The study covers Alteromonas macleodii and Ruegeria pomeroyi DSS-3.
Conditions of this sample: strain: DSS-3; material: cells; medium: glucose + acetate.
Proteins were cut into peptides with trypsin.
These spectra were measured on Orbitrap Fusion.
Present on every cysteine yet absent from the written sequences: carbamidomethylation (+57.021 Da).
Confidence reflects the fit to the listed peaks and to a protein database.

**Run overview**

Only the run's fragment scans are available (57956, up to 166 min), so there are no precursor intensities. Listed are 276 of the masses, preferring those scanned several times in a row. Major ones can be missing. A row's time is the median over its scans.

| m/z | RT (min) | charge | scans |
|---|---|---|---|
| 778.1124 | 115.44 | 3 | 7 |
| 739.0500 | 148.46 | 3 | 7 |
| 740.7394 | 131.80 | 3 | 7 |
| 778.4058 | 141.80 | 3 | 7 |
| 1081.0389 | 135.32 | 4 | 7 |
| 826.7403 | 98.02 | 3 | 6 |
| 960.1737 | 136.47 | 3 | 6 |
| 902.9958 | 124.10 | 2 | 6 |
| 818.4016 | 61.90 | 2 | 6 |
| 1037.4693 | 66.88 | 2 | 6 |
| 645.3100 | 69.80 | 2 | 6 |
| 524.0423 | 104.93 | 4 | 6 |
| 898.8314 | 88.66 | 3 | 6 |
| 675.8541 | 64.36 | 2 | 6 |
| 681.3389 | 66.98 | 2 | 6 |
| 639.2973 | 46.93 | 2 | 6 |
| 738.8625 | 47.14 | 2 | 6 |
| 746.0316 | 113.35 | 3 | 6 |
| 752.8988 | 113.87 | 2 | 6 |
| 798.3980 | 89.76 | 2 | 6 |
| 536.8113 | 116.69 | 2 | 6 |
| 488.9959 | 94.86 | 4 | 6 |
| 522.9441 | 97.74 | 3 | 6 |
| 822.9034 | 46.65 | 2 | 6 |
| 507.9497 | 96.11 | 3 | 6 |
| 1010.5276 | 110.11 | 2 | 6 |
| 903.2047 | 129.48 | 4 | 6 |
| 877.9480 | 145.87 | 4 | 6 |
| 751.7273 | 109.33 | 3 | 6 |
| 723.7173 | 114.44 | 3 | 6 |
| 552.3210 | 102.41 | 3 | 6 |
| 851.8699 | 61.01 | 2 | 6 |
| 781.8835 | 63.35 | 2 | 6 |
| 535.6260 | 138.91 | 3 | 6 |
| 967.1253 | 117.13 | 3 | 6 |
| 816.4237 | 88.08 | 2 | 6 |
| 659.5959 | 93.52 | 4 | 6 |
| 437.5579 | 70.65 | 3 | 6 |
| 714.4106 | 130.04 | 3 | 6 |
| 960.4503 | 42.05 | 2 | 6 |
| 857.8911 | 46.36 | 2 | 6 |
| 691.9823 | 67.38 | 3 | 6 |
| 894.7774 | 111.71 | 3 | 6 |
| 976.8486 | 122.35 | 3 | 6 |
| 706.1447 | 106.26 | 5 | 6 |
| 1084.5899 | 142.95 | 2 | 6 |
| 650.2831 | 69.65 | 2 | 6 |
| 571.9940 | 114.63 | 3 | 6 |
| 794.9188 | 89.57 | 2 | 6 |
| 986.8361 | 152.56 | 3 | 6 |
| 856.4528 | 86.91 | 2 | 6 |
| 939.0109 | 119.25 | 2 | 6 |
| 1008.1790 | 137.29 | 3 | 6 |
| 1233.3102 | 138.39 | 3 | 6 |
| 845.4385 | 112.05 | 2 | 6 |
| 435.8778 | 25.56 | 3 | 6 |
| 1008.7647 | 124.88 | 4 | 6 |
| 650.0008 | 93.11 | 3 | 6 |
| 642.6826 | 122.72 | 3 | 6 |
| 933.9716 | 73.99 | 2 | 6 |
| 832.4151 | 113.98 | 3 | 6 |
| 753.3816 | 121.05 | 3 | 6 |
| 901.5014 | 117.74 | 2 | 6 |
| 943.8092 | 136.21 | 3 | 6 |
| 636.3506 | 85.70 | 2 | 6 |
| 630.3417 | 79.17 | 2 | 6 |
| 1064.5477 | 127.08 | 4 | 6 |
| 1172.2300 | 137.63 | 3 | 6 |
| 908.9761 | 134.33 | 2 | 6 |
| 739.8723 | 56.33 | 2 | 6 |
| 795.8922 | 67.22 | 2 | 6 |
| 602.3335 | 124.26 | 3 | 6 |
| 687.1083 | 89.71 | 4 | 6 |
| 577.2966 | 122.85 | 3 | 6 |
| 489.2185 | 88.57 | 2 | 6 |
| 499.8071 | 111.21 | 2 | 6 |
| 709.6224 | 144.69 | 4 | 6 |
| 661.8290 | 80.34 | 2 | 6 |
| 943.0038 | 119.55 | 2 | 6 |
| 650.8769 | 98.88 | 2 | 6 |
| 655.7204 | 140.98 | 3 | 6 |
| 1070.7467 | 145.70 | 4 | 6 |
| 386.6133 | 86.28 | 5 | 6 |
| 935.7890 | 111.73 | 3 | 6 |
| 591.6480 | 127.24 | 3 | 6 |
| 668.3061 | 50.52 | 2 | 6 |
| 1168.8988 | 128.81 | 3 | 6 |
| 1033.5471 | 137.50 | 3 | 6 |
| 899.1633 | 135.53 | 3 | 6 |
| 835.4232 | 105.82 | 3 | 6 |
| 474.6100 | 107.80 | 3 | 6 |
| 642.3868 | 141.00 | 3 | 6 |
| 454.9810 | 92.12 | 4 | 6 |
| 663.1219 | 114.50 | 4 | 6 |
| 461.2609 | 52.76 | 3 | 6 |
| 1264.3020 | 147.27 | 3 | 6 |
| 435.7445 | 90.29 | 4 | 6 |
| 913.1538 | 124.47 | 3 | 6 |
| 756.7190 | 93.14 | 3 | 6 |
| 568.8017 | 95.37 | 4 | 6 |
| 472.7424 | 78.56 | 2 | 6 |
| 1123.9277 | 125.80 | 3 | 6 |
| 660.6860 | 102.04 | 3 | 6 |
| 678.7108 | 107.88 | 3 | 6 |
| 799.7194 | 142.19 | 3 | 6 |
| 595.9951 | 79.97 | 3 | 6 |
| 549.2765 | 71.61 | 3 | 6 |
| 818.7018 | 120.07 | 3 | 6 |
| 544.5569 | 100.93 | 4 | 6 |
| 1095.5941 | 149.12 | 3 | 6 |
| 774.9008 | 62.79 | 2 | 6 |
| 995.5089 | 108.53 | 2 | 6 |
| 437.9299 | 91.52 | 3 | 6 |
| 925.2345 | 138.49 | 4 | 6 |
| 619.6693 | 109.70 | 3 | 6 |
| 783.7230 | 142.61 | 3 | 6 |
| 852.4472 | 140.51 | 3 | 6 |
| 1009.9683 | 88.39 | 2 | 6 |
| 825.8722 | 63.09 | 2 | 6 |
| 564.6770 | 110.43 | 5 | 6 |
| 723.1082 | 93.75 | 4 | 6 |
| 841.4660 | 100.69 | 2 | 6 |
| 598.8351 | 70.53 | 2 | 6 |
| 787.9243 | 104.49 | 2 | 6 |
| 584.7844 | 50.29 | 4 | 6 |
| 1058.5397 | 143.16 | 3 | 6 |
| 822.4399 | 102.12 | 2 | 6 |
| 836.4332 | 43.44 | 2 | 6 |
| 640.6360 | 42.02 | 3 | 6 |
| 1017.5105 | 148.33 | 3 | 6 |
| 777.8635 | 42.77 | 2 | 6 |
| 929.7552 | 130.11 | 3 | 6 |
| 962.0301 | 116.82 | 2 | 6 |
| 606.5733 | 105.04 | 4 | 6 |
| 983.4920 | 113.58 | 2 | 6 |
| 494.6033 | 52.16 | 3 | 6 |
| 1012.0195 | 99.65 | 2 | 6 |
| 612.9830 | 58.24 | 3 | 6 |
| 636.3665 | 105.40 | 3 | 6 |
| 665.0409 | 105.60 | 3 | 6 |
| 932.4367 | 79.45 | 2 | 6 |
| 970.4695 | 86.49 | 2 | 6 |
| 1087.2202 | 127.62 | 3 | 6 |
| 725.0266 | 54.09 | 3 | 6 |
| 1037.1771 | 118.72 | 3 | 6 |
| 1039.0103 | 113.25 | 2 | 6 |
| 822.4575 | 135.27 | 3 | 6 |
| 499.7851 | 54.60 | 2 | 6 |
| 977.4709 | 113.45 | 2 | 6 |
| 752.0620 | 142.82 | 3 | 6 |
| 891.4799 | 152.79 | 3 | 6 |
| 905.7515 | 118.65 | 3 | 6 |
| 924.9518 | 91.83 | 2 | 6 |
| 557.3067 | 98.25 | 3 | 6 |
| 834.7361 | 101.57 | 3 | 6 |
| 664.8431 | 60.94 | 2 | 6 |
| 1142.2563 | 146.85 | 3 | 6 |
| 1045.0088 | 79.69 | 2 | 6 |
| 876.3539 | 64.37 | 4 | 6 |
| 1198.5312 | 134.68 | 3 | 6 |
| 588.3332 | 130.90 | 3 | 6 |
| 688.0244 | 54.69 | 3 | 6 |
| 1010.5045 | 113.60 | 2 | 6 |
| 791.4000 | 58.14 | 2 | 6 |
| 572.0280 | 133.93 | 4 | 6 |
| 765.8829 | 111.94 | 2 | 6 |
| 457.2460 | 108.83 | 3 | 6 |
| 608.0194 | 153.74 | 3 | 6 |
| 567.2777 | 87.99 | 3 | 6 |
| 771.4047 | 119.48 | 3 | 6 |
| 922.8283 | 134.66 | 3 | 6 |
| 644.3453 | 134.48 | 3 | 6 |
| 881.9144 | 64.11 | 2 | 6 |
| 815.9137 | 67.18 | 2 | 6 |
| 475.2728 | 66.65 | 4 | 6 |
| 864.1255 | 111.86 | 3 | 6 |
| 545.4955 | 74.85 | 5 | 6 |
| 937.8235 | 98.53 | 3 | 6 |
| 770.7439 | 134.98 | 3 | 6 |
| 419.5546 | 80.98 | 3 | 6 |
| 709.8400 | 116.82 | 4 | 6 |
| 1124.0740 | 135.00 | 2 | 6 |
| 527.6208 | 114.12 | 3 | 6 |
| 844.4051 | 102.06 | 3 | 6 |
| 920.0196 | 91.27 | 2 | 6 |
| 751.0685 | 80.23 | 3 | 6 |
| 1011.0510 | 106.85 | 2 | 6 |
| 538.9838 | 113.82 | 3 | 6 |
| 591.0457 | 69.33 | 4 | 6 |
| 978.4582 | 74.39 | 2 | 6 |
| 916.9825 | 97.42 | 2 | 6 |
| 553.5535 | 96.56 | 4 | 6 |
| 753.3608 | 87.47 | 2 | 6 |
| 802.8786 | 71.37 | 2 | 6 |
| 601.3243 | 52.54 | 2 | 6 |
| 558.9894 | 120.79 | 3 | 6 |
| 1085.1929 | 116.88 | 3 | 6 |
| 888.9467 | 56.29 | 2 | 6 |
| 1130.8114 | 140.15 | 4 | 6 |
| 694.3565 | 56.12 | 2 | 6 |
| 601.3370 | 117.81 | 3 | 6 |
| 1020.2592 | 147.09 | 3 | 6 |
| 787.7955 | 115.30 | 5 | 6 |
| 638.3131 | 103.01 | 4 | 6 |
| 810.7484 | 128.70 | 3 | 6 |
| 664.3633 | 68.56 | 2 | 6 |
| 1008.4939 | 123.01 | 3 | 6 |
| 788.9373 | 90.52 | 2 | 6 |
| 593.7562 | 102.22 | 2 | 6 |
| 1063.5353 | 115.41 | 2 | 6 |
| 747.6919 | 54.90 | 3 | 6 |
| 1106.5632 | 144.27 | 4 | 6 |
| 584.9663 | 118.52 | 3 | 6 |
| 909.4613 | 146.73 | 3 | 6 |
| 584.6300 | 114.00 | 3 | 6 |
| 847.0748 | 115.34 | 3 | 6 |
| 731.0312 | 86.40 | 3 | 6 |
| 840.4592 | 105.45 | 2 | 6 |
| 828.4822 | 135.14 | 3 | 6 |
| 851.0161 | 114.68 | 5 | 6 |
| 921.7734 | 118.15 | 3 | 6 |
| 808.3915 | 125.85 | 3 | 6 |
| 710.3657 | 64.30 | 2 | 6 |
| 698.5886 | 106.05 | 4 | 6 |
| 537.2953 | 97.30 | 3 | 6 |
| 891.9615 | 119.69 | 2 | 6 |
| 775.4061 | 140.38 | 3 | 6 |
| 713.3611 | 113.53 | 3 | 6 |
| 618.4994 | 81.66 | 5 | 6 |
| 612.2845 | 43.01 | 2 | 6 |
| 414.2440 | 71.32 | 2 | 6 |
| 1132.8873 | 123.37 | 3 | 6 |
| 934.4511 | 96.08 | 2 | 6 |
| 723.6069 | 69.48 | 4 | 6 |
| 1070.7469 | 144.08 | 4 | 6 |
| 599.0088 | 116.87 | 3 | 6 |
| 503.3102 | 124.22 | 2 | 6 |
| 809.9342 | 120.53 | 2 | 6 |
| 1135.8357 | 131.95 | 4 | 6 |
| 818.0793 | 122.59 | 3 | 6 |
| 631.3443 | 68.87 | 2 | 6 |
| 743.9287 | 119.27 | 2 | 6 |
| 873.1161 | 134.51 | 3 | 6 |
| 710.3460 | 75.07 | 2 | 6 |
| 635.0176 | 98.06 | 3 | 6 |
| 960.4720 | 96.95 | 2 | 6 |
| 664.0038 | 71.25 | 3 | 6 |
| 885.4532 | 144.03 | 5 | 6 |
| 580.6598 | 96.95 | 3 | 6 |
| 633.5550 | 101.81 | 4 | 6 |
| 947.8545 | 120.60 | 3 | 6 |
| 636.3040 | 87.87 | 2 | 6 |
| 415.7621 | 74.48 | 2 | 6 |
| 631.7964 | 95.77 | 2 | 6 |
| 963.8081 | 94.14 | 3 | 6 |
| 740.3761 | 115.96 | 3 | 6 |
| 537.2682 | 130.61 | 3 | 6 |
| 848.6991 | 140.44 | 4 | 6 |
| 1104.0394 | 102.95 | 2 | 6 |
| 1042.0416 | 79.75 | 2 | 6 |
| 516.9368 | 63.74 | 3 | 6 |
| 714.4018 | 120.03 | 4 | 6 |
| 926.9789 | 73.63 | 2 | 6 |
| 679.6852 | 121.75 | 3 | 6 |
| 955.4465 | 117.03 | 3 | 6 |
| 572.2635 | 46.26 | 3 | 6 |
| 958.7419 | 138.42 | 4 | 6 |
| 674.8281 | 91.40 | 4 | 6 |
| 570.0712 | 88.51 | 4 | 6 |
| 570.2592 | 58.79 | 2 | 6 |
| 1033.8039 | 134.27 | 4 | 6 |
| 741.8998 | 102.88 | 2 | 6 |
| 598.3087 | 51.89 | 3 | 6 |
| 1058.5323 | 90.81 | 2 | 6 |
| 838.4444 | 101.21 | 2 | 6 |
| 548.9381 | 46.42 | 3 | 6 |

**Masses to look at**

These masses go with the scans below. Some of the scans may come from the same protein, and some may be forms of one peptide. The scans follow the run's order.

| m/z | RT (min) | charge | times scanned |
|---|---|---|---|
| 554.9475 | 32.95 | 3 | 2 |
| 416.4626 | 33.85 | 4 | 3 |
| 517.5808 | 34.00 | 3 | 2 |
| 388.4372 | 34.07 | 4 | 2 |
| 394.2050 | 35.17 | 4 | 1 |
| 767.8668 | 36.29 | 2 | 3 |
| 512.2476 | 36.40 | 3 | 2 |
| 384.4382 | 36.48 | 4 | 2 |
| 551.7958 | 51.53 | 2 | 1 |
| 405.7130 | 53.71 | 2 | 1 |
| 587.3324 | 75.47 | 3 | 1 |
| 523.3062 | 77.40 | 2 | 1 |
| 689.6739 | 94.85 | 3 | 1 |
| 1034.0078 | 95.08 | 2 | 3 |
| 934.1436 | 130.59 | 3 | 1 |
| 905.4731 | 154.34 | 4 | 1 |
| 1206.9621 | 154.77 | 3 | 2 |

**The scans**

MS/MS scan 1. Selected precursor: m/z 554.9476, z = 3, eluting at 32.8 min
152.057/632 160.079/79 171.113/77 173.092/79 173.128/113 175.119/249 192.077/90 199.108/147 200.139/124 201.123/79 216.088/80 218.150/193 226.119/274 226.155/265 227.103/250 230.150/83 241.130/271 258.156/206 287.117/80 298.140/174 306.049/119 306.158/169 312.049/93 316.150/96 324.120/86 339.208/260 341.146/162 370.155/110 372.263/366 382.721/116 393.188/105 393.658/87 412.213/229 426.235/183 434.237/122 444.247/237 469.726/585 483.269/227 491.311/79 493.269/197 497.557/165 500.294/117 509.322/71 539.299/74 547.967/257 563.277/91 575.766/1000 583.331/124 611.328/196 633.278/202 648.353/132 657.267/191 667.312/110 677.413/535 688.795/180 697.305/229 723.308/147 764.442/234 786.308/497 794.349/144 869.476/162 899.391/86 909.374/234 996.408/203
What it could be:
- MTHSEAELSPAHPKK | near certain
From: Xylose transport system permease protein XylH (xylH, Q5LV40)
Ion assignments: internal PAH = 306.16, y6++ = 339.21, b3 = 370.16, y3 = 372.26, y7++ = 382.72, internal SPAH = 393.19, b7++ = 393.66, y4-H2O = 491.31, y4 = 509.32, b6 = 657.27, y6 = 677.41, y7 = 764.44, b7 = 786.31, b8 = 899.39

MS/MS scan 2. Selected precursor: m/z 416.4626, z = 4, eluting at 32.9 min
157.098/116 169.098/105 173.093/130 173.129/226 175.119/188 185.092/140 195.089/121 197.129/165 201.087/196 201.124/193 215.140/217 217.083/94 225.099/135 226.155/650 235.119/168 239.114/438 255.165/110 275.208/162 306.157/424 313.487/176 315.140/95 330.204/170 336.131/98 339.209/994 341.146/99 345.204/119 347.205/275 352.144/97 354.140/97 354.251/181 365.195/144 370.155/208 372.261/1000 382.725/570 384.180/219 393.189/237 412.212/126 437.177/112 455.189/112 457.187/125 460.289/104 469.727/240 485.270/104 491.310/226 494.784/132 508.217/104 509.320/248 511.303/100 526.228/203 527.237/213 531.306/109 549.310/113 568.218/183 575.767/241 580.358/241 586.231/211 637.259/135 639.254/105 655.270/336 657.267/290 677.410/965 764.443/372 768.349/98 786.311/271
Same neutral mass as scan 1, in a different charge state and at about the same time. Shared peaks include scan 1's b6, b7, y3, y4, y6, y6++, y7 and y7++.
What it could be:
- MTHSEAELSPAHPKK | near certain
From: Xylose transport system permease protein XylH (xylH, Q5LV40)
Ion assignments: internal SP-CO = 157.10, internal PA = 169.10, internal EA-CO = 173.09, internal LS-CO = 173.13, internal SP = 185.09, internal EA = 201.09, internal LS = 201.12, internal SE = 217.08, internal HS = 225.10, internal PK = 226.16, internal HP = 235.12, internal TH = 239.11, y4++ = 255.17, y2 = 275.21, internal PAH = 306.16, internal HSE-H2O = 336.13, y6++ = 339.21, b3-H2O = 352.14, internal HSE = 354.14, y3-H2O = 354.25, b3 = 370.16, y3 = 372.26, y7++ = 382.73, internal SPAH = 393.19, internal THSE = 455.19, b4 = 457.19, y4-H2O = 491.31, y9-H2O++ = 494.78, y4 = 509.32, internal PAHPK = 531.31, b5-H2O = 568.22, y5 = 580.36, b5 = 586.23, b6-H2O = 639.25, b6 = 657.27, y6 = 677.41, y7 = 764.44, b7 = 786.31

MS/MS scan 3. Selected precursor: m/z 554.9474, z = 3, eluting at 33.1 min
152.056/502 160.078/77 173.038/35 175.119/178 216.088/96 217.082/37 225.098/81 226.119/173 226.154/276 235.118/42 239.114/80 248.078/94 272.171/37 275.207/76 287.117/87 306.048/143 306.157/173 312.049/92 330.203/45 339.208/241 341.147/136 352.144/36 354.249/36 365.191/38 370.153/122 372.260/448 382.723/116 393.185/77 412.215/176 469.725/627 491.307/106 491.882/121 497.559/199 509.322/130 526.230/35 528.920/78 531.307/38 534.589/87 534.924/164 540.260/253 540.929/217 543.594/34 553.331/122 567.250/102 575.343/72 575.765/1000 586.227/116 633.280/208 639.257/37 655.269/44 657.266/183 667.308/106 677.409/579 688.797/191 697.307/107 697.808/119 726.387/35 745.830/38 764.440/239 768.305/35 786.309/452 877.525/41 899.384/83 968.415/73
The same precursor as scan 1 and at about the same time. Shared peaks include that scan's b7, b8, y3, y4, y6, y6++, y7 and y7++.
What it could be:
- MTHSEAELSPAHPKK | near certain
From: Xylose transport system permease protein XylH (xylH, Q5LV40)
Ion assignments: y2 = 275.21, internal PAH = 306.16, y6++ = 339.21, b3-H2O = 352.14, y3-H2O = 354.25, b3 = 370.15, y3 = 372.26, y7++ = 382.72, internal SPAH = 393.19, y4-H2O = 491.31, y4 = 509.32, internal PAHPK = 531.31, b5 = 586.23, b6-H2O = 639.26, b6 = 657.27, y6 = 677.41, y7 = 764.44, b7 = 786.31, y8 = 877.53, b8 = 899.38, b9-H2O = 968.42

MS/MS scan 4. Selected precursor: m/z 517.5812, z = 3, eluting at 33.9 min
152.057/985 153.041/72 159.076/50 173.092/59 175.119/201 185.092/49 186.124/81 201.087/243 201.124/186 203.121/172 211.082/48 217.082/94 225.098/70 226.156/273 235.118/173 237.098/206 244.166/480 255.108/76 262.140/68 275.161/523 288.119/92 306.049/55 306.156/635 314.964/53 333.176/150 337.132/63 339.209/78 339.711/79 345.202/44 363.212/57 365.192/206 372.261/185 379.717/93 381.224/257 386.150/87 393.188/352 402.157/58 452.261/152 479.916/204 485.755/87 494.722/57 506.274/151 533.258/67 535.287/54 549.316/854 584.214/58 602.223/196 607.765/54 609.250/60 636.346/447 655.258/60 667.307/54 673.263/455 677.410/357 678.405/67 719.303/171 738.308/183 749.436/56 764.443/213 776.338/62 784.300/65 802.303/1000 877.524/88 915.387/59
What it could be:
- M(+15.99)THSEAELSPAHPK | near certain
From: Xylose transport system permease protein XylH (xylH, Q5LV40)
Ion assignments: internal EA-CO = 173.09, b2-CH4SO = 185.09, internal EA = 201.09, internal LS = 201.12, internal SE = 217.08, internal HS = 225.10, y2-H2O = 226.16, internal HP = 235.12, b4++ = 237.10, y2 = 244.17, y5++ = 275.16, internal SEA = 288.12, internal PAH = 306.16, b6++ = 337.13, y3-H2O = 363.21, y3 = 381.22, b3 = 386.15, internal SPAH = 393.19, y4 = 452.26, y5 = 549.32, b5-H2O = 584.21, b5 = 602.22, y6 = 636.35, b6-H2O = 655.26, b6 = 673.26, b7-CH4SO = 738.31, y7 = 749.44, b7-H2O = 784.30, b7 = 802.30, b8 = 915.39

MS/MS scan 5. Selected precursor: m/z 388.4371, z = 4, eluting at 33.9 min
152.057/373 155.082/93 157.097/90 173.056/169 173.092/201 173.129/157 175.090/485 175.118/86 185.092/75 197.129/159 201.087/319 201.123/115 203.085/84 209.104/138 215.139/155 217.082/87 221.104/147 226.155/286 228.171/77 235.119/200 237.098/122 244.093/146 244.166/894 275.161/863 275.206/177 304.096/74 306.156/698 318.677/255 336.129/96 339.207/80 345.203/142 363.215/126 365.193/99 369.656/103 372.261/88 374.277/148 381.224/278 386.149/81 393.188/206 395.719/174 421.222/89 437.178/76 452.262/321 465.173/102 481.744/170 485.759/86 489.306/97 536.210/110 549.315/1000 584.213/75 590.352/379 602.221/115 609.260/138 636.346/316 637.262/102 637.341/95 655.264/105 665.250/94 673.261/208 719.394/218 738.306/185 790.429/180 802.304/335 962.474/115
The same neutral mass as scan 4, at another charge and at about the same time. The peaks in common include that scan's b6, b7, y2, y3, y4, y5, y5++ and y6.
What it could be:
- M(+15.99)THSEAELSPAHPK | near certain
From: Xylose transport system permease protein XylH (xylH, Q5LV40)
Ion assignments: b2-CH4SO = 185.09, y2-H2O = 226.16, y2 = 244.17, y5++ = 275.16, internal PAH = 306.16, y6++ = 318.68, y3-H2O = 363.22, y3 = 381.22, b3 = 386.15, internal SPAH = 393.19, y4 = 452.26, y5 = 549.32, b5-H2O = 584.21, b5 = 602.22, b6-CH4SO = 609.26, y6 = 636.35, b6 = 673.26, b7-CH4SO = 738.31, b7 = 802.30

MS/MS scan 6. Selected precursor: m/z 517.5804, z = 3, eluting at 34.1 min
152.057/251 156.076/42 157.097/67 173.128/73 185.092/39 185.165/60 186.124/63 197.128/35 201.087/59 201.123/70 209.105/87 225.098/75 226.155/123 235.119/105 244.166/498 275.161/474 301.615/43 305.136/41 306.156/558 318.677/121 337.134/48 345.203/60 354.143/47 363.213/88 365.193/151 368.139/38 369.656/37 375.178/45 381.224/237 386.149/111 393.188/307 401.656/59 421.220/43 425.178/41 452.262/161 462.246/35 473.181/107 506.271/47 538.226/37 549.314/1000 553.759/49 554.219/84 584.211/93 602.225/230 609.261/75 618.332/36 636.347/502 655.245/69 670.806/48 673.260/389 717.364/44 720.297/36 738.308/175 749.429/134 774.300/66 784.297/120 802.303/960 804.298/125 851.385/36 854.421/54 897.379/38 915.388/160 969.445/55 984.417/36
Same neutral mass as scan 5, in a different charge state and at about the same time. Shared peaks include that scan's b7, y2, y3, y4, y5, y5++, y6 and y6++.
What it could be:
- M(+15.99)THSEAELSPAHPK | near certain
From: Xylose transport system permease protein XylH (xylH, Q5LV40)
Ion assignments: internal LS-CO = 173.13, b2-CH4SO = 185.09, internal EA = 201.09, internal LS = 201.12, internal AH = 209.11, internal HS = 225.10, y2-H2O = 226.16, internal HP = 235.12, y2 = 244.17, y5++ = 275.16, b5++ = 301.62, internal PAH = 306.16, y6++ = 318.68, b6++ = 337.13, internal HSE = 354.14, y3-H2O = 363.21, b3-H2O = 368.14, y3 = 381.22, b3 = 386.15, internal SPAH = 393.19, b7++ = 401.66, internal HSEA = 425.18, y4 = 452.26, b4 = 473.18, b5-CH4SO = 538.23, y5 = 549.31, b5-H2O = 584.21, b5 = 602.23, b6-CH4SO = 609.26, y6-H2O = 618.33, y6 = 636.35, b6-H2O = 655.25, b6 = 673.26, b7-CH4SO = 738.31, y7 = 749.43, b7-H2O = 784.30, b7 = 802.30, b8-CH4SO = 851.39, b8-H2O = 897.38, b8 = 915.39, b9-H2O = 984.42

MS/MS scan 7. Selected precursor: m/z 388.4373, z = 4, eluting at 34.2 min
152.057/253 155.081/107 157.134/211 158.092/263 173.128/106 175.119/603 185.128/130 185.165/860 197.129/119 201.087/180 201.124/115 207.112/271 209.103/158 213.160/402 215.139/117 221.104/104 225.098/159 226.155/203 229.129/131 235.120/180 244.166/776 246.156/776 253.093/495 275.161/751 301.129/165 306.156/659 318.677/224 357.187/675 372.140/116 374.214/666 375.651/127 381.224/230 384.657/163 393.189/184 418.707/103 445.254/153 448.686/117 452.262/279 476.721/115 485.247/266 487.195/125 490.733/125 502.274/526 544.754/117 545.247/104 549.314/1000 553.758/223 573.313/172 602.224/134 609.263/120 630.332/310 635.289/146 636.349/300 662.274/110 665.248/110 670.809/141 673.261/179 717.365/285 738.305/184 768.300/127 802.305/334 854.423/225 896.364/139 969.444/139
Same neutral mass as scan 6, in a different charge state and at about the same time. The peaks in common include that scan's b7, y2, y3, y4, y5, y5++, y6 and y6++.
What it could be:
- M(+15.99)THSEAELSPAHPK | near certain
From: Xylose transport system permease protein XylH (xylH, Q5LV40)
Ion assignments: y2-H2O = 226.16, y2 = 244.17, y5++ = 275.16, internal PAH = 306.16, y6++ = 318.68, y3 = 381.22, internal SPAH = 393.19, y4 = 452.26, y5 = 549.31, b5 = 602.22, b6-CH4SO = 609.26, y6 = 636.35, b6 = 673.26, b7-CH4SO = 738.31, b7 = 802.31
Likely also present: VLAYHDHSGAGAQAR, charge 4, m/z 388.95; its peaks: y1 = 175.12, b2 = 213.16, y2 = 246.16, y3 = 374.21, y4 = 445.25, y5 = 502.27, y6 = 573.31, y7 = 630.33, y8 = 717.37, y9 = 854.42, y10 = 969.44

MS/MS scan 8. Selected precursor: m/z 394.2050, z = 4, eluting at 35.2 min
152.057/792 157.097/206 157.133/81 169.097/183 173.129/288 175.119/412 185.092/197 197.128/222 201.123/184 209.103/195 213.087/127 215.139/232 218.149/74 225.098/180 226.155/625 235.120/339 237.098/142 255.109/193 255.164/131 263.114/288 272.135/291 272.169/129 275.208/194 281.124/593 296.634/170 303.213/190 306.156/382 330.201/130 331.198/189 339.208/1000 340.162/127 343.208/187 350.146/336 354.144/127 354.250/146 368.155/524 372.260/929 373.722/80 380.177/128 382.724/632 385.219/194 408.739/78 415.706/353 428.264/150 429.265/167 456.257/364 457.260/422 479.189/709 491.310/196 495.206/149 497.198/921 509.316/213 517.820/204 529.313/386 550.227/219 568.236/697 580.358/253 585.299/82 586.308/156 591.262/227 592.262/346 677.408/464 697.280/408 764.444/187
Compared with scan 3, the neutral mass is about 89.03 Da lighter. Shared peaks include that scan's y2, y3, y4, y6, y6++, y7 and y7++. Shifted by that mass: that scan's b3 to 281.12 (b2 here), b5 to 497.20 (b4 here), b6 to 568.24 (b5 here), b7 to 697.28 (b6 here).
What it could be:
- (+42.01)-THSEAELSPAHPKK | near certain
From: Xylose transport system permease protein XylH (xylH, Q5LV40)
Ion assignments: internal SP-CO = 157.10, internal PA = 169.10, internal LS-CO = 173.13, internal SP = 185.09, internal LS = 201.12, internal AH = 209.10, internal HS = 225.10, internal PK = 226.16, internal HP = 235.12, y4++ = 255.16, b2-H2O = 263.11, y2 = 275.21, b2 = 281.12, internal PAH = 306.16, y6++ = 339.21, a3 = 340.16, b3-H2O = 350.15, internal HSE = 354.14, y3-H2O = 354.25, b3 = 368.16, y3 = 372.26, y7-H2O++ = 373.72, y7++ = 382.72, b4-H2O = 479.19, y4-H2O = 491.31, b4 = 497.20, y4 = 509.32, b5-H2O = 550.23, b5 = 568.24, y5 = 580.36, y6 = 677.41, b6 = 697.28, y7 = 764.44

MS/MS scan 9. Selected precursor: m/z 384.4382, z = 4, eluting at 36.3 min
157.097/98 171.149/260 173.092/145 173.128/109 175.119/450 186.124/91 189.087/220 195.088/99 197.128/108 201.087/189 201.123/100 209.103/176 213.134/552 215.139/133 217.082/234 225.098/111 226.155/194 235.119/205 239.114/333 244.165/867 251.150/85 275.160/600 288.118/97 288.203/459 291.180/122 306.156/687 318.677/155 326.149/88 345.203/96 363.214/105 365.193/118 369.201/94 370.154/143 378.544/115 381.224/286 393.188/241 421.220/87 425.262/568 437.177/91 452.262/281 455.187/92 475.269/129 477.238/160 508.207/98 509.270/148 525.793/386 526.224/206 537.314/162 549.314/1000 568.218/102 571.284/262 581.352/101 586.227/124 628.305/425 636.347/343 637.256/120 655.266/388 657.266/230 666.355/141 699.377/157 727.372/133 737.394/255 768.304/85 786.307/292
Relative to scan 5, the neutral mass is about 16.00 Da lighter. Recurring here: scan 5's y2, y3, y4, y5, y5++, y6 and y6++. Shifted by that mass: scan 5's b3 to 370.15, b5 to 586.23, b6 to 657.27, b7 to 786.31.
What it could be:
- MTHSEAELSPAHPK | near certain
From: Xylose transport system permease protein XylH (xylH, Q5LV40)
Ion assignments: y2-H2O = 226.16, y2 = 244.17, y5++ = 275.16, internal SEA = 288.12, internal PAH = 306.16, y6++ = 318.68, y3-H2O = 363.21, b3 = 370.15, y3 = 381.22, internal SPAH = 393.19, y4 = 452.26, internal THSE = 455.19, y5 = 549.31, b5-H2O = 568.22, b5 = 586.23, y6 = 636.35, b6 = 657.27, b7-H2O = 768.30, b7 = 786.31
Likely also present: TTRPDGVHLR, charge 3, m/z 384.55; its peaks: y1 = 175.12, y2 = 288.20, y3 = 425.26, b5 = 571.28, y5 = 581.35, b6 = 628.31, b7 = 727.37

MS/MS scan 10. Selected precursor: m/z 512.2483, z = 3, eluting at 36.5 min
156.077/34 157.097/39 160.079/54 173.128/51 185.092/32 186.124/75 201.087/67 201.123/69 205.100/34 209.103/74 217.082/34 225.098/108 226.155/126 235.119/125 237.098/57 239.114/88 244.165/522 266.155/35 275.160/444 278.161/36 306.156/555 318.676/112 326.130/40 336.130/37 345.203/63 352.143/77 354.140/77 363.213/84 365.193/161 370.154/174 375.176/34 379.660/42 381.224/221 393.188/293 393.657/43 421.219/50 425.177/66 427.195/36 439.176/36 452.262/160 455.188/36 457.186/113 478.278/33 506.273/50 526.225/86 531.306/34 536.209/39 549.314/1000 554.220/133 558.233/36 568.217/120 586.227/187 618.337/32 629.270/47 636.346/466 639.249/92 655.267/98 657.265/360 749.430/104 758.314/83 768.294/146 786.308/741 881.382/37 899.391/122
The same neutral mass as scan 9, in a different charge state and at about the same time. The peaks in common include scan 9's b7, y2, y3, y4, y5, y5++, y6 and y6++.
What it could be:
- MTHSEAELSPAHPK | near certain
From: Xylose transport system permease protein XylH (xylH, Q5LV40)
Ion assignments: internal SP-CO = 157.10, internal LS-CO = 173.13, internal SP = 185.09, internal EA = 201.09, internal LS = 201.12, a2 = 205.10, internal AH = 209.10, internal SE = 217.08, internal HS = 225.10, y2-H2O = 226.16, internal HP = 235.12, internal TH = 239.11, y2 = 244.17, y5++ = 275.16, internal PAH = 306.16, y6++ = 318.68, internal HSE-H2O = 336.13, b3-H2O = 352.14, internal HSE = 354.14, y3-H2O = 363.21, b3 = 370.15, y3 = 381.22, internal SPAH = 393.19, b7++ = 393.66, internal HSEA = 425.18, b4-H2O = 439.18, y4 = 452.26, internal THSE = 455.19, b4 = 457.19, y5 = 549.31, a5 = 558.23, b5-H2O = 568.22, b5 = 586.23, y6-H2O = 618.34, a6 = 629.27, y6 = 636.35, b6-H2O = 639.25, b6 = 657.27, y7 = 749.43, a7 = 758.31, b7-H2O = 768.29, b7 = 786.31, b8-H2O = 881.38, b8 = 899.39

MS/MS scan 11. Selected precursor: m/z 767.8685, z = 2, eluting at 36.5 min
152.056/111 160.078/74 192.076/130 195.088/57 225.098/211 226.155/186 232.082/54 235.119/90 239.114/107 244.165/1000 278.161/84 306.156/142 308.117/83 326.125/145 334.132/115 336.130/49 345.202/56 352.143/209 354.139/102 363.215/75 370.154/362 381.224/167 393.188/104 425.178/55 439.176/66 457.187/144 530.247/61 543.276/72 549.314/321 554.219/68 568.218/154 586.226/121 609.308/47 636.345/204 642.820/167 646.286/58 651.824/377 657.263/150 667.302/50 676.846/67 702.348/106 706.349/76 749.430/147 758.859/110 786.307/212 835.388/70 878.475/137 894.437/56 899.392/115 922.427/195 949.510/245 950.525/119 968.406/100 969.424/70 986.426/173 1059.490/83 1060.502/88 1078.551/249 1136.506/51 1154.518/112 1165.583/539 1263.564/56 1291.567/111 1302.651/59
The same neutral mass as scan 10, in a different charge state and at about the same time. The peaks in common include scan 10's b6, b7, b8, y2, y3, y5, y6 and y7.
What it could be:
- MTHSEAELSPAHPK | near certain
From: Xylose transport system permease protein XylH (xylH, Q5LV40)
Ion assignments: internal HS = 225.10, y2-H2O = 226.16, internal HP = 235.12, internal TH = 239.11, y2 = 244.17, internal PAH = 306.16, internal HSE-H2O = 336.13, b3-H2O = 352.14, internal HSE = 354.14, y3-H2O = 363.22, b3 = 370.15, y3 = 381.22, internal SPAH = 393.19, internal HSEA = 425.18, b4-H2O = 439.18, b4 = 457.19, y5 = 549.31, b5-H2O = 568.22, b5 = 586.23, y6 = 636.35, y12-H2O++ = 642.82, b12++ = 646.29, y12++ = 651.82, b6 = 657.26, y13++ = 702.35, y7 = 749.43, precursor-H2O++ = 758.86, b7 = 786.31, y8 = 878.48, b8 = 899.39, y9 = 949.51, b9-H2O = 968.41, b9 = 986.43, y10 = 1078.55, b11-H2O = 1136.51, b11 = 1154.52, y11 = 1165.58, b12 = 1291.57, y12 = 1302.65

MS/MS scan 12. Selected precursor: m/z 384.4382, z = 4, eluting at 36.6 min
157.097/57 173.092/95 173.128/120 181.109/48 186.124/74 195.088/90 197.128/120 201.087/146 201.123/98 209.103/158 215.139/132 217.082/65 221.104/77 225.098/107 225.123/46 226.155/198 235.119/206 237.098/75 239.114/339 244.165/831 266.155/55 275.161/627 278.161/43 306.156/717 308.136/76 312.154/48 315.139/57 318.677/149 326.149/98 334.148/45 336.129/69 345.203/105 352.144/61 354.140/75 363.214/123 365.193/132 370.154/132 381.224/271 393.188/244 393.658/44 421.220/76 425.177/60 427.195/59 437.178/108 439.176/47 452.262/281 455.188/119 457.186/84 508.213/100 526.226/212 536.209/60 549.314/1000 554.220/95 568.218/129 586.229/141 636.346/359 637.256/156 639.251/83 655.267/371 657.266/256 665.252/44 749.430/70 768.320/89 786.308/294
Same precursor as scan 9 and at about the same time. Recurring here: that scan's b7, y2, y3, y4, y5, y5++, y6 and y6++.
What it could be:
- MTHSEAELSPAHPK | near certain
From: Xylose transport system permease protein XylH (xylH, Q5LV40)
Ion assignments: internal EA-CO = 173.09, internal LS-CO = 173.13, internal AH-CO = 181.11, internal EA = 201.09, internal LS = 201.12, internal AH = 209.10, internal SE = 217.08, internal TH-H2O = 221.10, internal HS = 225.10, y2-H2O = 226.16, internal HP = 235.12, internal TH = 239.11, y2 = 244.17, y5++ = 275.16, internal PAH = 306.16, internal THS-H2O = 308.14, y6++ = 318.68, internal THS = 326.15, internal HSE-H2O = 336.13, b3-H2O = 352.14, internal HSE = 354.14, y3-H2O = 363.21, b3 = 370.15, y3 = 381.22, internal SPAH = 393.19, b7++ = 393.66, internal HSEA = 425.18, b4-H2O = 439.18, y4 = 452.26, internal THSE = 455.19, b4 = 457.19, y5 = 549.31, b5-H2O = 568.22, b5 = 586.23, y6 = 636.35, b6-H2O = 639.25, b6 = 657.27, y7 = 749.43, b7 = 786.31

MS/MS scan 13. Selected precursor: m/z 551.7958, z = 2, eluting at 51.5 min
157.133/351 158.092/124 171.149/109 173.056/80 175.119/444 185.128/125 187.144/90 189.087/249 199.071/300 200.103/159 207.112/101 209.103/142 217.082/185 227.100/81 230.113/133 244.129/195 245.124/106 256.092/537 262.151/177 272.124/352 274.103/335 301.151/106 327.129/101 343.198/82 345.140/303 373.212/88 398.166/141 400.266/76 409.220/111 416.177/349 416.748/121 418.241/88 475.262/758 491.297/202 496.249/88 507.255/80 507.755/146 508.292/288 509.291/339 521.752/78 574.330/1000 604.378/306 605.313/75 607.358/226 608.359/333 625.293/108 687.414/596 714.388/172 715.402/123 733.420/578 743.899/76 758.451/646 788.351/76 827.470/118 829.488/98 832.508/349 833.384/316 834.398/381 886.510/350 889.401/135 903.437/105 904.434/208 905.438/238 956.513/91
What it could be:
- DTGAAIVGATAR | near certain
From: Thymidine phosphorylase (deoA, Q5LPB9)
Ion assignments: internal AI-CO = 157.13, y1-NH3 = 158.09, y1 = 175.12, internal AI = 185.13, a2 = 189.09, b2-H2O = 199.07, internal GAA = 200.10, b2 = 217.08, internal TGA = 230.11, internal ATA = 244.13, b3-H2O = 256.09, b3 = 274.10, internal TGAA = 301.15, b4-H2O = 327.13, b4 = 345.14, b5-H2O = 398.17, b5 = 416.18, y4 = 418.24, y5 = 475.26, y6 = 574.33, y7 = 687.41, y8 = 758.45, y9 = 829.49, y10 = 886.51

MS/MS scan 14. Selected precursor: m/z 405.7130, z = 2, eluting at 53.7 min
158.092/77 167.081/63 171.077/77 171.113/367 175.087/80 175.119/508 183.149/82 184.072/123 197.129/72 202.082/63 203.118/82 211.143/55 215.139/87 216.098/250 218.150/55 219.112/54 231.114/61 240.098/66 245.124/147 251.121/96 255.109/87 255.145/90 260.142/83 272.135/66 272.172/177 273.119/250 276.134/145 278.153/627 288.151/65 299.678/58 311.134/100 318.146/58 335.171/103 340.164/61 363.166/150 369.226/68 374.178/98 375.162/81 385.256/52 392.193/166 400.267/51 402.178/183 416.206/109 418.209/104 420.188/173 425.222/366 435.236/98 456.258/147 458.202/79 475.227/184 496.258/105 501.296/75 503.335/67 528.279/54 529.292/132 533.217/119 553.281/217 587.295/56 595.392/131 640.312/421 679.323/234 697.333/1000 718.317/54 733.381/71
What it could be:
- LGSGAFMK | near certain
From: Thymidine phosphorylase (deoA, Q5LPB9)
Ion assignments: b2 = 171.11, internal GSG-H2O = 184.07, internal GSG = 202.08, internal SGA = 216.10, y2-H2O = 260.14, internal GSGA = 273.12, internal GAF = 276.13, y2 = 278.15, y7-H2O++ = 340.16, internal SGAF = 363.17, y3 = 425.22, y4 = 496.26, y5 = 553.28, y6 = 640.31, y7-H2O = 679.32, y7 = 697.33

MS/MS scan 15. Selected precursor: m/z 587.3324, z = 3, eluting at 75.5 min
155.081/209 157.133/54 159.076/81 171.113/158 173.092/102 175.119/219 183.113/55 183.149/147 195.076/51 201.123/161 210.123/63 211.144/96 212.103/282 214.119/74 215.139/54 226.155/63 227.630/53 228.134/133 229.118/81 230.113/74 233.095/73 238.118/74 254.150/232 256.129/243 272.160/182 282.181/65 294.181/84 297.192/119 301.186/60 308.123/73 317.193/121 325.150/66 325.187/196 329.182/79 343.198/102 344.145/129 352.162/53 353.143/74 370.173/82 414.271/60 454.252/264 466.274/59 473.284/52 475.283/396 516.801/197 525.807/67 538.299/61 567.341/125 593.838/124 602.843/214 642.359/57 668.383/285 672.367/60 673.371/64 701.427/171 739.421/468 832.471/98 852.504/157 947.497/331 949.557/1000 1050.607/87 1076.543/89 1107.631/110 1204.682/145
What it could be:
- LGTAVNPGTPLATIHAAR | near certain
From: Thymidine phosphorylase (deoA, Q5LPB9)
Ion assignments: internal PG = 155.08, internal GT = 159.08, b2 = 171.11, internal TA = 173.09, y1 = 175.12, internal PL-CO = 183.15, internal PL = 211.14, internal NP = 212.10, internal VN = 214.12, internal TI = 215.14, y4++ = 227.63, internal GTA = 230.11, internal PGT-H2O = 238.12, b3-H2O = 254.15, internal PGT = 256.13, b3 = 272.16, internal PLA = 282.18, y3 = 317.19, b4-H2O = 325.19, internal GTAV = 329.18, b4 = 343.20, internal NPGT = 370.17, y4 = 454.25, y9-H2O++ = 466.27, y9++ = 475.28, y10-H2O++ = 516.80, y10++ = 525.81, b6-H2O = 538.30, y5 = 567.34, y12-H2O++ = 593.84, y12++ = 602.84, y6 = 668.38, y7 = 739.42, y8 = 852.50, y9 = 949.56, y10 = 1050.61, y11 = 1107.63, y12 = 1204.68

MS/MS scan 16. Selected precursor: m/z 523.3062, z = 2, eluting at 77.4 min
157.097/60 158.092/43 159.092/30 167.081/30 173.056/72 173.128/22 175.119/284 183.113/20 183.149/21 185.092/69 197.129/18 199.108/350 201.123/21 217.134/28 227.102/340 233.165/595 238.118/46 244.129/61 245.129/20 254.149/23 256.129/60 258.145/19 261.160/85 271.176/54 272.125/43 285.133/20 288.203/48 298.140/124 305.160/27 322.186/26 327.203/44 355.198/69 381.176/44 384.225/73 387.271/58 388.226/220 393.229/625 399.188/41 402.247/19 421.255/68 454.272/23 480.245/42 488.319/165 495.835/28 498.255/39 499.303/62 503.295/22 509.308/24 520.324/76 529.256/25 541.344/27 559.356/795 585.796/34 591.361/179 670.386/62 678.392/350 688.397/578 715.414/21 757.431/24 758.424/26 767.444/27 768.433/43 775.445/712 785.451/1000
What it could be:
- FLPEATVIR | near certain
From: Thymidine phosphorylase (deoA, Q5LPB9)
Ion assignments: y1-NH3 = 158.09, internal TV-CO = 173.13, y1 = 175.12, internal TV-H2O = 183.11, internal PE-CO = 199.11, internal TV = 201.12, internal PE = 227.10, a2 = 233.17, b2 = 261.16, y2-NH3 = 271.18, y2 = 288.20, internal PEA = 298.14, y7-H2O++ = 384.23, y3 = 387.27, y7++ = 393.23, internal PEAT = 399.19, y4 = 488.32, internal PEATV = 498.26, y5-H2O = 541.34, y5 = 559.36, y6-H2O = 670.39, y6 = 688.40, y7-H2O = 767.44, y7 = 785.45
Likely also present: DGVPSAVVFR, charge 2, m/z 523.79; its peaks: b2 = 173.06, b3 = 272.13, y2 = 322.19, y3 = 421.26, y4 = 520.32, y5 = 591.36, y6 = 678.39, y7 = 775.45

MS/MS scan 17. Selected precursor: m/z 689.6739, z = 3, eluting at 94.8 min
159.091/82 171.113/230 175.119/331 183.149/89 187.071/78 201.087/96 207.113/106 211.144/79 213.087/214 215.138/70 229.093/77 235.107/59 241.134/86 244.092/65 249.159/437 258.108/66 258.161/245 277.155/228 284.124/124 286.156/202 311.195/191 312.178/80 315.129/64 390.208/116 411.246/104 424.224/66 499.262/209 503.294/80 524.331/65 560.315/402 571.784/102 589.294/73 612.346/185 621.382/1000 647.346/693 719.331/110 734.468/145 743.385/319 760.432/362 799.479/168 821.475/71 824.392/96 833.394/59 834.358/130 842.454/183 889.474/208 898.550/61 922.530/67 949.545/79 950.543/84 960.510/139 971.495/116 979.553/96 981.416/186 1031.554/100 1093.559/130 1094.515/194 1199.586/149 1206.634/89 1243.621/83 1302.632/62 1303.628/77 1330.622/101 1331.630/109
What it could be:
- YIFATGGNPDAAELSGINTR | near certain
From: Xylose transport system permease protein XylH (xylH, Q5LV40)
Ion assignments: y1 = 175.12, internal GGN = 229.09, a2 = 249.16, internal DAA = 258.11, b2 = 277.16, internal PDA = 284.12, y3 = 390.21, b3 = 424.22, y4 = 503.29, y5 = 560.32, y6 = 647.35, y7 = 760.43, b8 = 824.39, y8 = 889.47, y9 = 960.51, y10 = 1031.55, y12 = 1243.62
Likely also present: RLNDIMVENGGMIPLVHR, charge 3, m/z 688.70; its peaks: y2 = 312.18, y3 = 411.25, b4 = 499.26, y4 = 524.33, b5 = 612.35, y5 = 621.38, y6 = 734.47, b6 = 743.39, b7 = 842.45, y8 = 922.53, b8 = 971.50, y9 = 979.55, b11 = 1199.59, b12 = 1330.62

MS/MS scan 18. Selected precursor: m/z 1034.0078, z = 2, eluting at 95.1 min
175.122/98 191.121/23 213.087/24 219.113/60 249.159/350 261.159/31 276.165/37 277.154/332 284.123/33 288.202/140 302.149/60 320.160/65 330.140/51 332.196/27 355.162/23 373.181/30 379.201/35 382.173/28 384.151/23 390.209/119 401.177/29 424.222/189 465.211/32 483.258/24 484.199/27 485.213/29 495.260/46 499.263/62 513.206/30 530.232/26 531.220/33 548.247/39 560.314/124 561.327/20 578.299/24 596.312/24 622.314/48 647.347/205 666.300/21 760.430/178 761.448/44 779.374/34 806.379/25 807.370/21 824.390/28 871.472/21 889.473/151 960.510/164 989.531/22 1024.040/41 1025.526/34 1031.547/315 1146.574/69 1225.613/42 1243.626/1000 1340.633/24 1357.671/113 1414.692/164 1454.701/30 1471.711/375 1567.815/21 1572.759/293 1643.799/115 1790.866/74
Same neutral mass as scan 17, at another charge and at about the same time. The peaks in common include that scan's y3, y5, y6, y7, y8, y9, y10 and y12.
What it could be:
- YIFATGGNPDAAELSGINTR | near certain
From: Xylose transport system permease protein XylH (xylH, Q5LV40)
Ion assignments: y1 = 175.12, internal PD = 213.09, internal FA = 219.11, a2 = 249.16, internal IF = 261.16, y2 = 276.17, b2 = 277.15, internal PDA = 284.12, internal FAT-H2O = 302.15, internal FAT = 320.16, internal TGGN = 330.14, internal IFA = 332.20, internal PDAA = 355.16, y3-NH3 = 373.18, internal GNPD = 384.15, y3 = 390.21, b3 = 424.22, b4 = 495.26, y5 = 560.31, b5-H2O = 578.30, b5 = 596.31, y12++ = 622.31, y6 = 647.35, y7 = 760.43, b8-H2O = 806.38, b8-NH3 = 807.37, b8 = 824.39, y8 = 889.47, y9 = 960.51, y10 = 1031.55, y11 = 1146.57, y12-H2O = 1225.61, y12 = 1243.63, y13-NH3 = 1340.63, y13 = 1357.67, y14 = 1414.69, y15 = 1471.71, y16 = 1572.76, y17 = 1643.80, y18 = 1790.87

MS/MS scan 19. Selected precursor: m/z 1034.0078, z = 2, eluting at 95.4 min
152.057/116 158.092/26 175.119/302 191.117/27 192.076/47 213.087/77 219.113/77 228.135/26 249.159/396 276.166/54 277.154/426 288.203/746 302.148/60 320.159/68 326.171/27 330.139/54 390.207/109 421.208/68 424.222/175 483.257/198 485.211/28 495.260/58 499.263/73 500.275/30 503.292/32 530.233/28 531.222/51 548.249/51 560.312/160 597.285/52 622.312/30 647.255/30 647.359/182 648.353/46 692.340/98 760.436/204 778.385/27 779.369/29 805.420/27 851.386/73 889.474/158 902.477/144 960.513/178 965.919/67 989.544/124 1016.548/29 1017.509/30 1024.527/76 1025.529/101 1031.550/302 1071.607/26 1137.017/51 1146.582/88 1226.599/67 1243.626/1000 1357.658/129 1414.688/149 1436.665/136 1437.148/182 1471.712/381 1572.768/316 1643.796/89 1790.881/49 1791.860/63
Same precursor as scan 18 and at about the same time. The peaks in common include that scan's y12, y12++, y13, y14, y15, y16, y17 and y18.
What it could be:
- YIFATGGNPDAAELSGINTR | near certain
From: Xylose transport system permease protein XylH (xylH, Q5LV40)
Ion assignments: y1-NH3 = 158.09, y1 = 175.12, internal FA-CO = 191.12, internal PD = 213.09, internal FA = 219.11, internal IN = 228.14, a2 = 249.16, y2 = 276.17, b2 = 277.15, internal FAT-H2O = 302.15, internal FAT = 320.16, internal TGGN = 330.14, y3 = 390.21, b3 = 424.22, b4 = 495.26, y4 = 503.29, y5 = 560.31, internal PDAAEL = 597.29, y12++ = 622.31, y6 = 647.36, b7-H2O = 692.34, y7 = 760.44, y16-NH3++ = 778.39, y8 = 889.47, y9 = 960.51, y10 = 1031.55, y11 = 1146.58, y12-NH3 = 1226.60, y12 = 1243.63, y13 = 1357.66, y14 = 1414.69, y15 = 1471.71, y16 = 1572.77, y17 = 1643.80, y18 = 1790.88, b18 = 1791.86

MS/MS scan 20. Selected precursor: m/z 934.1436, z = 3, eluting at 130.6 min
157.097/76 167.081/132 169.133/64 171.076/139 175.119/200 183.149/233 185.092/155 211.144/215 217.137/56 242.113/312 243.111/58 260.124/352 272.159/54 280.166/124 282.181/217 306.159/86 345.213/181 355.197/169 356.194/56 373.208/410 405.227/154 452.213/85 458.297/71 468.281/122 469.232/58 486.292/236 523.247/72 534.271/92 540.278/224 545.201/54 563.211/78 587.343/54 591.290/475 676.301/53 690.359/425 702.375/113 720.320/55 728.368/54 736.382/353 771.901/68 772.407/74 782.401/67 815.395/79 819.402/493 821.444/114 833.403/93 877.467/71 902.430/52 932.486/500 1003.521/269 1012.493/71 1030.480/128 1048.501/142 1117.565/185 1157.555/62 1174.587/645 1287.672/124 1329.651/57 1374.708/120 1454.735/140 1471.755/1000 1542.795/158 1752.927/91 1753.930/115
What it could be:
- TSALITDMSQPLAPSLGNALEVGEVMR | near certain
From: Thymidine phosphorylase (deoA, Q5LPB9)
Ion assignments: internal VG = 157.10, internal PS-H2O = 167.08, b2-H2O = 171.08, y1 = 175.12, internal PL-CO = 183.15, internal PS = 185.09, internal PL = 211.14, b3-H2O = 242.11, b3 = 260.12, internal SAL = 272.16, internal PLA = 282.18, y2 = 306.16, a4 = 345.21, b4-H2O = 355.20, internal LGNA = 356.19, b4 = 373.21, y3 = 405.23, a5 = 458.30, b5-H2O = 468.28, b5 = 486.29, y4 = 534.27, internal PSLGNA = 540.28, b6 = 587.34, y5 = 591.29, y6 = 690.36, y14++ = 736.38, y15++ = 771.90, y15++ iso1 = 772.41, b8-H2O = 815.40, y7 = 819.40, b8 = 833.40, b9-H2O = 902.43, y8 = 932.49, y9 = 1003.52, b10-H2O = 1030.48, b10 = 1048.50, y10 = 1117.57, y11-NH3 = 1157.56, y11 = 1174.59, y12 = 1287.67, y13 = 1374.71, y14-NH3 = 1454.74, y14 = 1471.76, y15 = 1542.80, y17 = 1752.93, y17 iso1 = 1753.93

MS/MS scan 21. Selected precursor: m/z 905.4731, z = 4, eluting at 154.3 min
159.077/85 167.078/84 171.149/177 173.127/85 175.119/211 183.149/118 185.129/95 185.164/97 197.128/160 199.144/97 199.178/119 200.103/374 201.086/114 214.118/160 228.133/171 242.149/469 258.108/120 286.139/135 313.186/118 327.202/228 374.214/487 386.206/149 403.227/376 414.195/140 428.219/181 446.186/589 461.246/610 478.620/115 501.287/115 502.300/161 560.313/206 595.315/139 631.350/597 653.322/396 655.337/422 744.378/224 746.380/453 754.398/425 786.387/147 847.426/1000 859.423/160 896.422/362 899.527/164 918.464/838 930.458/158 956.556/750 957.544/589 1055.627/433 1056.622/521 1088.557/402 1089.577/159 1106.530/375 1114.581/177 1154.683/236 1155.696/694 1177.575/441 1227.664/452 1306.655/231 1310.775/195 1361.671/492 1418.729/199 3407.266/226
What it could be:
- VLTSGHADDPLAQLSAELGGVLLSDAGLATDAVSGAAR | very likely
From: Thymidine phosphorylase (deoA, Q5LPB9)
Ion assignments: internal SA = 159.08, y1 = 175.12, internal LA = 185.13, a2 = 185.16, internal AQ = 200.10, internal AE = 201.09, internal GGV = 214.12, internal LGG = 228.13, internal DAV = 286.14, internal LAQ = 313.19, internal LGGV = 327.20, y4 = 374.21, y5 = 461.25, y6 = 560.31, b6 = 595.32, y7 = 631.35, b13++ = 653.32, b15-H2O++ = 744.38, y8 = 746.38, y9 = 847.43, b9 = 896.42, y10 = 918.46, y12 = 1088.56, b11 = 1106.53, b12 = 1177.58, y15 = 1361.67, b14 = 1418.73
Likely also present: AAVQEGVVVGGGVALVQAGK, charge 2, m/z 905.01; its peaks: b3 = 242.15, y4 = 403.23, y5 = 502.30, b7 = 655.34, y10 = 899.53, y11 = 956.56, y13 = 1154.68, y15 = 1310.78

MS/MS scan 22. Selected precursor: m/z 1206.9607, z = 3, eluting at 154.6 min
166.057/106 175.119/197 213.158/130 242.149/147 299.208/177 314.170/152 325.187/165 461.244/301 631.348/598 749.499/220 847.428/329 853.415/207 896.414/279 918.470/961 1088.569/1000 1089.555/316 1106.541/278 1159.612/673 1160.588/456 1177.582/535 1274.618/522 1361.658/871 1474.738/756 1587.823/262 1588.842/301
Same neutral mass as scan 21, at another charge and at about the same time. The peaks in common include that scan's b12, y1, y5, y7, y9, y10, y12 and y15.
What it could be:
- VLTSGHADDPLAQLSAELGGVLLSDAGLATDAVSGAAR | very likely
From: Thymidine phosphorylase (deoA, Q5LPB9)
Ion assignments: y1 = 175.12, b2 = 213.16, internal QL = 242.15, internal AEL = 314.17, y5 = 461.24, y7 = 631.35, y9 = 847.43, b17++ = 853.42, b9 = 896.41, y10 = 918.47, y12 = 1088.57, b11 = 1106.54, y13 = 1159.61, b12 = 1177.58, y14 = 1274.62, y15 = 1361.66, y16 = 1474.74, y17 = 1587.82

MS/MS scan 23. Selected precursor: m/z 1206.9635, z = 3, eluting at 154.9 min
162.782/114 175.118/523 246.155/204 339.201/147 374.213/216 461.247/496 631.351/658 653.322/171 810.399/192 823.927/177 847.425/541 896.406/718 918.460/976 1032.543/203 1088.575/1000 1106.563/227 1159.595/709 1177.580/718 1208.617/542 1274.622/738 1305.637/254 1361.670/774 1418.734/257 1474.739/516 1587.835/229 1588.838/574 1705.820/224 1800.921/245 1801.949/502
Same neutral mass as scan 21, at another charge. Recurring here: that scan's y1, y4, y5, y7, y9, y10, y12 and y15.
What it could be:
- VLTSGHADDPLAQLSAELGGVLLSDAGLATDAVSGAAR | near certain
From: Thymidine phosphorylase (deoA, Q5LPB9)
Ion assignments: y1 = 175.12, y2 = 246.16, y4 = 374.21, y5 = 461.25, y7 = 631.35, b13++ = 653.32, y9 = 847.43, b9 = 896.41, y10 = 918.46, y12 = 1088.58, b11 = 1106.56, y13 = 1159.60, b12 = 1177.58, y14 = 1274.62, b13 = 1305.64, y15 = 1361.67, b14 = 1418.73, y16 = 1474.74, y17 = 1587.84, b17 = 1705.82, y20 = 1800.92

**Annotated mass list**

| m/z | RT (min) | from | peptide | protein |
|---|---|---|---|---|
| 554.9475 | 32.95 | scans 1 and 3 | MTHSEAELSPAHPKK | xylH |
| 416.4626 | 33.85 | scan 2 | MTHSEAELSPAHPKK | xylH |
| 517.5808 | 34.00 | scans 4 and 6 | M(+15.99)THSEAELSPAHPK | xylH |
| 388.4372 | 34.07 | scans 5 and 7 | M(+15.99)THSEAELSPAHPK | xylH |
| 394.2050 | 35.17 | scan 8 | (+42.01)-THSEAELSPAHPKK | xylH |
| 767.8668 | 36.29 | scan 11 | MTHSEAELSPAHPK | xylH |
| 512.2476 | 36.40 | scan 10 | MTHSEAELSPAHPK | xylH |
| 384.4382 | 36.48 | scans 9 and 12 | MTHSEAELSPAHPK | xylH |
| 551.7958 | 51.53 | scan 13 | DTGAAIVGATAR | deoA |
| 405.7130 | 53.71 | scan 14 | LGSGAFMK | deoA |
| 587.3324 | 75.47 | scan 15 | LGTAVNPGTPLATIHAAR | deoA |
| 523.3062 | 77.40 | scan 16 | FLPEATVIR | deoA |
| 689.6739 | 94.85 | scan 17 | YIFATGGNPDAAELSGINTR | xylH |
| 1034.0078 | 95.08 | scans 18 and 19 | YIFATGGNPDAAELSGINTR | xylH |
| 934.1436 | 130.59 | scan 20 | TSALITDMSQPLAPSLGNALEVGEVMR | deoA |
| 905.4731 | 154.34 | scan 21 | VLTSGHADDPLAQLSAELGGVLLSDAGLATDAVSGAAR | deoA |
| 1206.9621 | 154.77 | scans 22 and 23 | VLTSGHADDPLAQLSAELGGVLLSDAGLATDAVSGAAR | deoA |

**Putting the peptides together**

- Scans 1, 2, 3, 4, 5, 6, 7, 8, 9, 10, 11, 12, 17, 18 and 19: 4 peptides of Xylose transport system permease protein XylH (xylH, Q5LV40). These scans cover residues 1-15 and 303-322 of its 432 residues.
- Scans 13, 14, 15, 16, 20, 21, 22 and 23: 6 peptides of Thymidine phosphorylase (deoA, Q5LPB9). These scans cover residues 144-155, 201-208, 231-295, 329-337 and 385-402 of its 436 residues.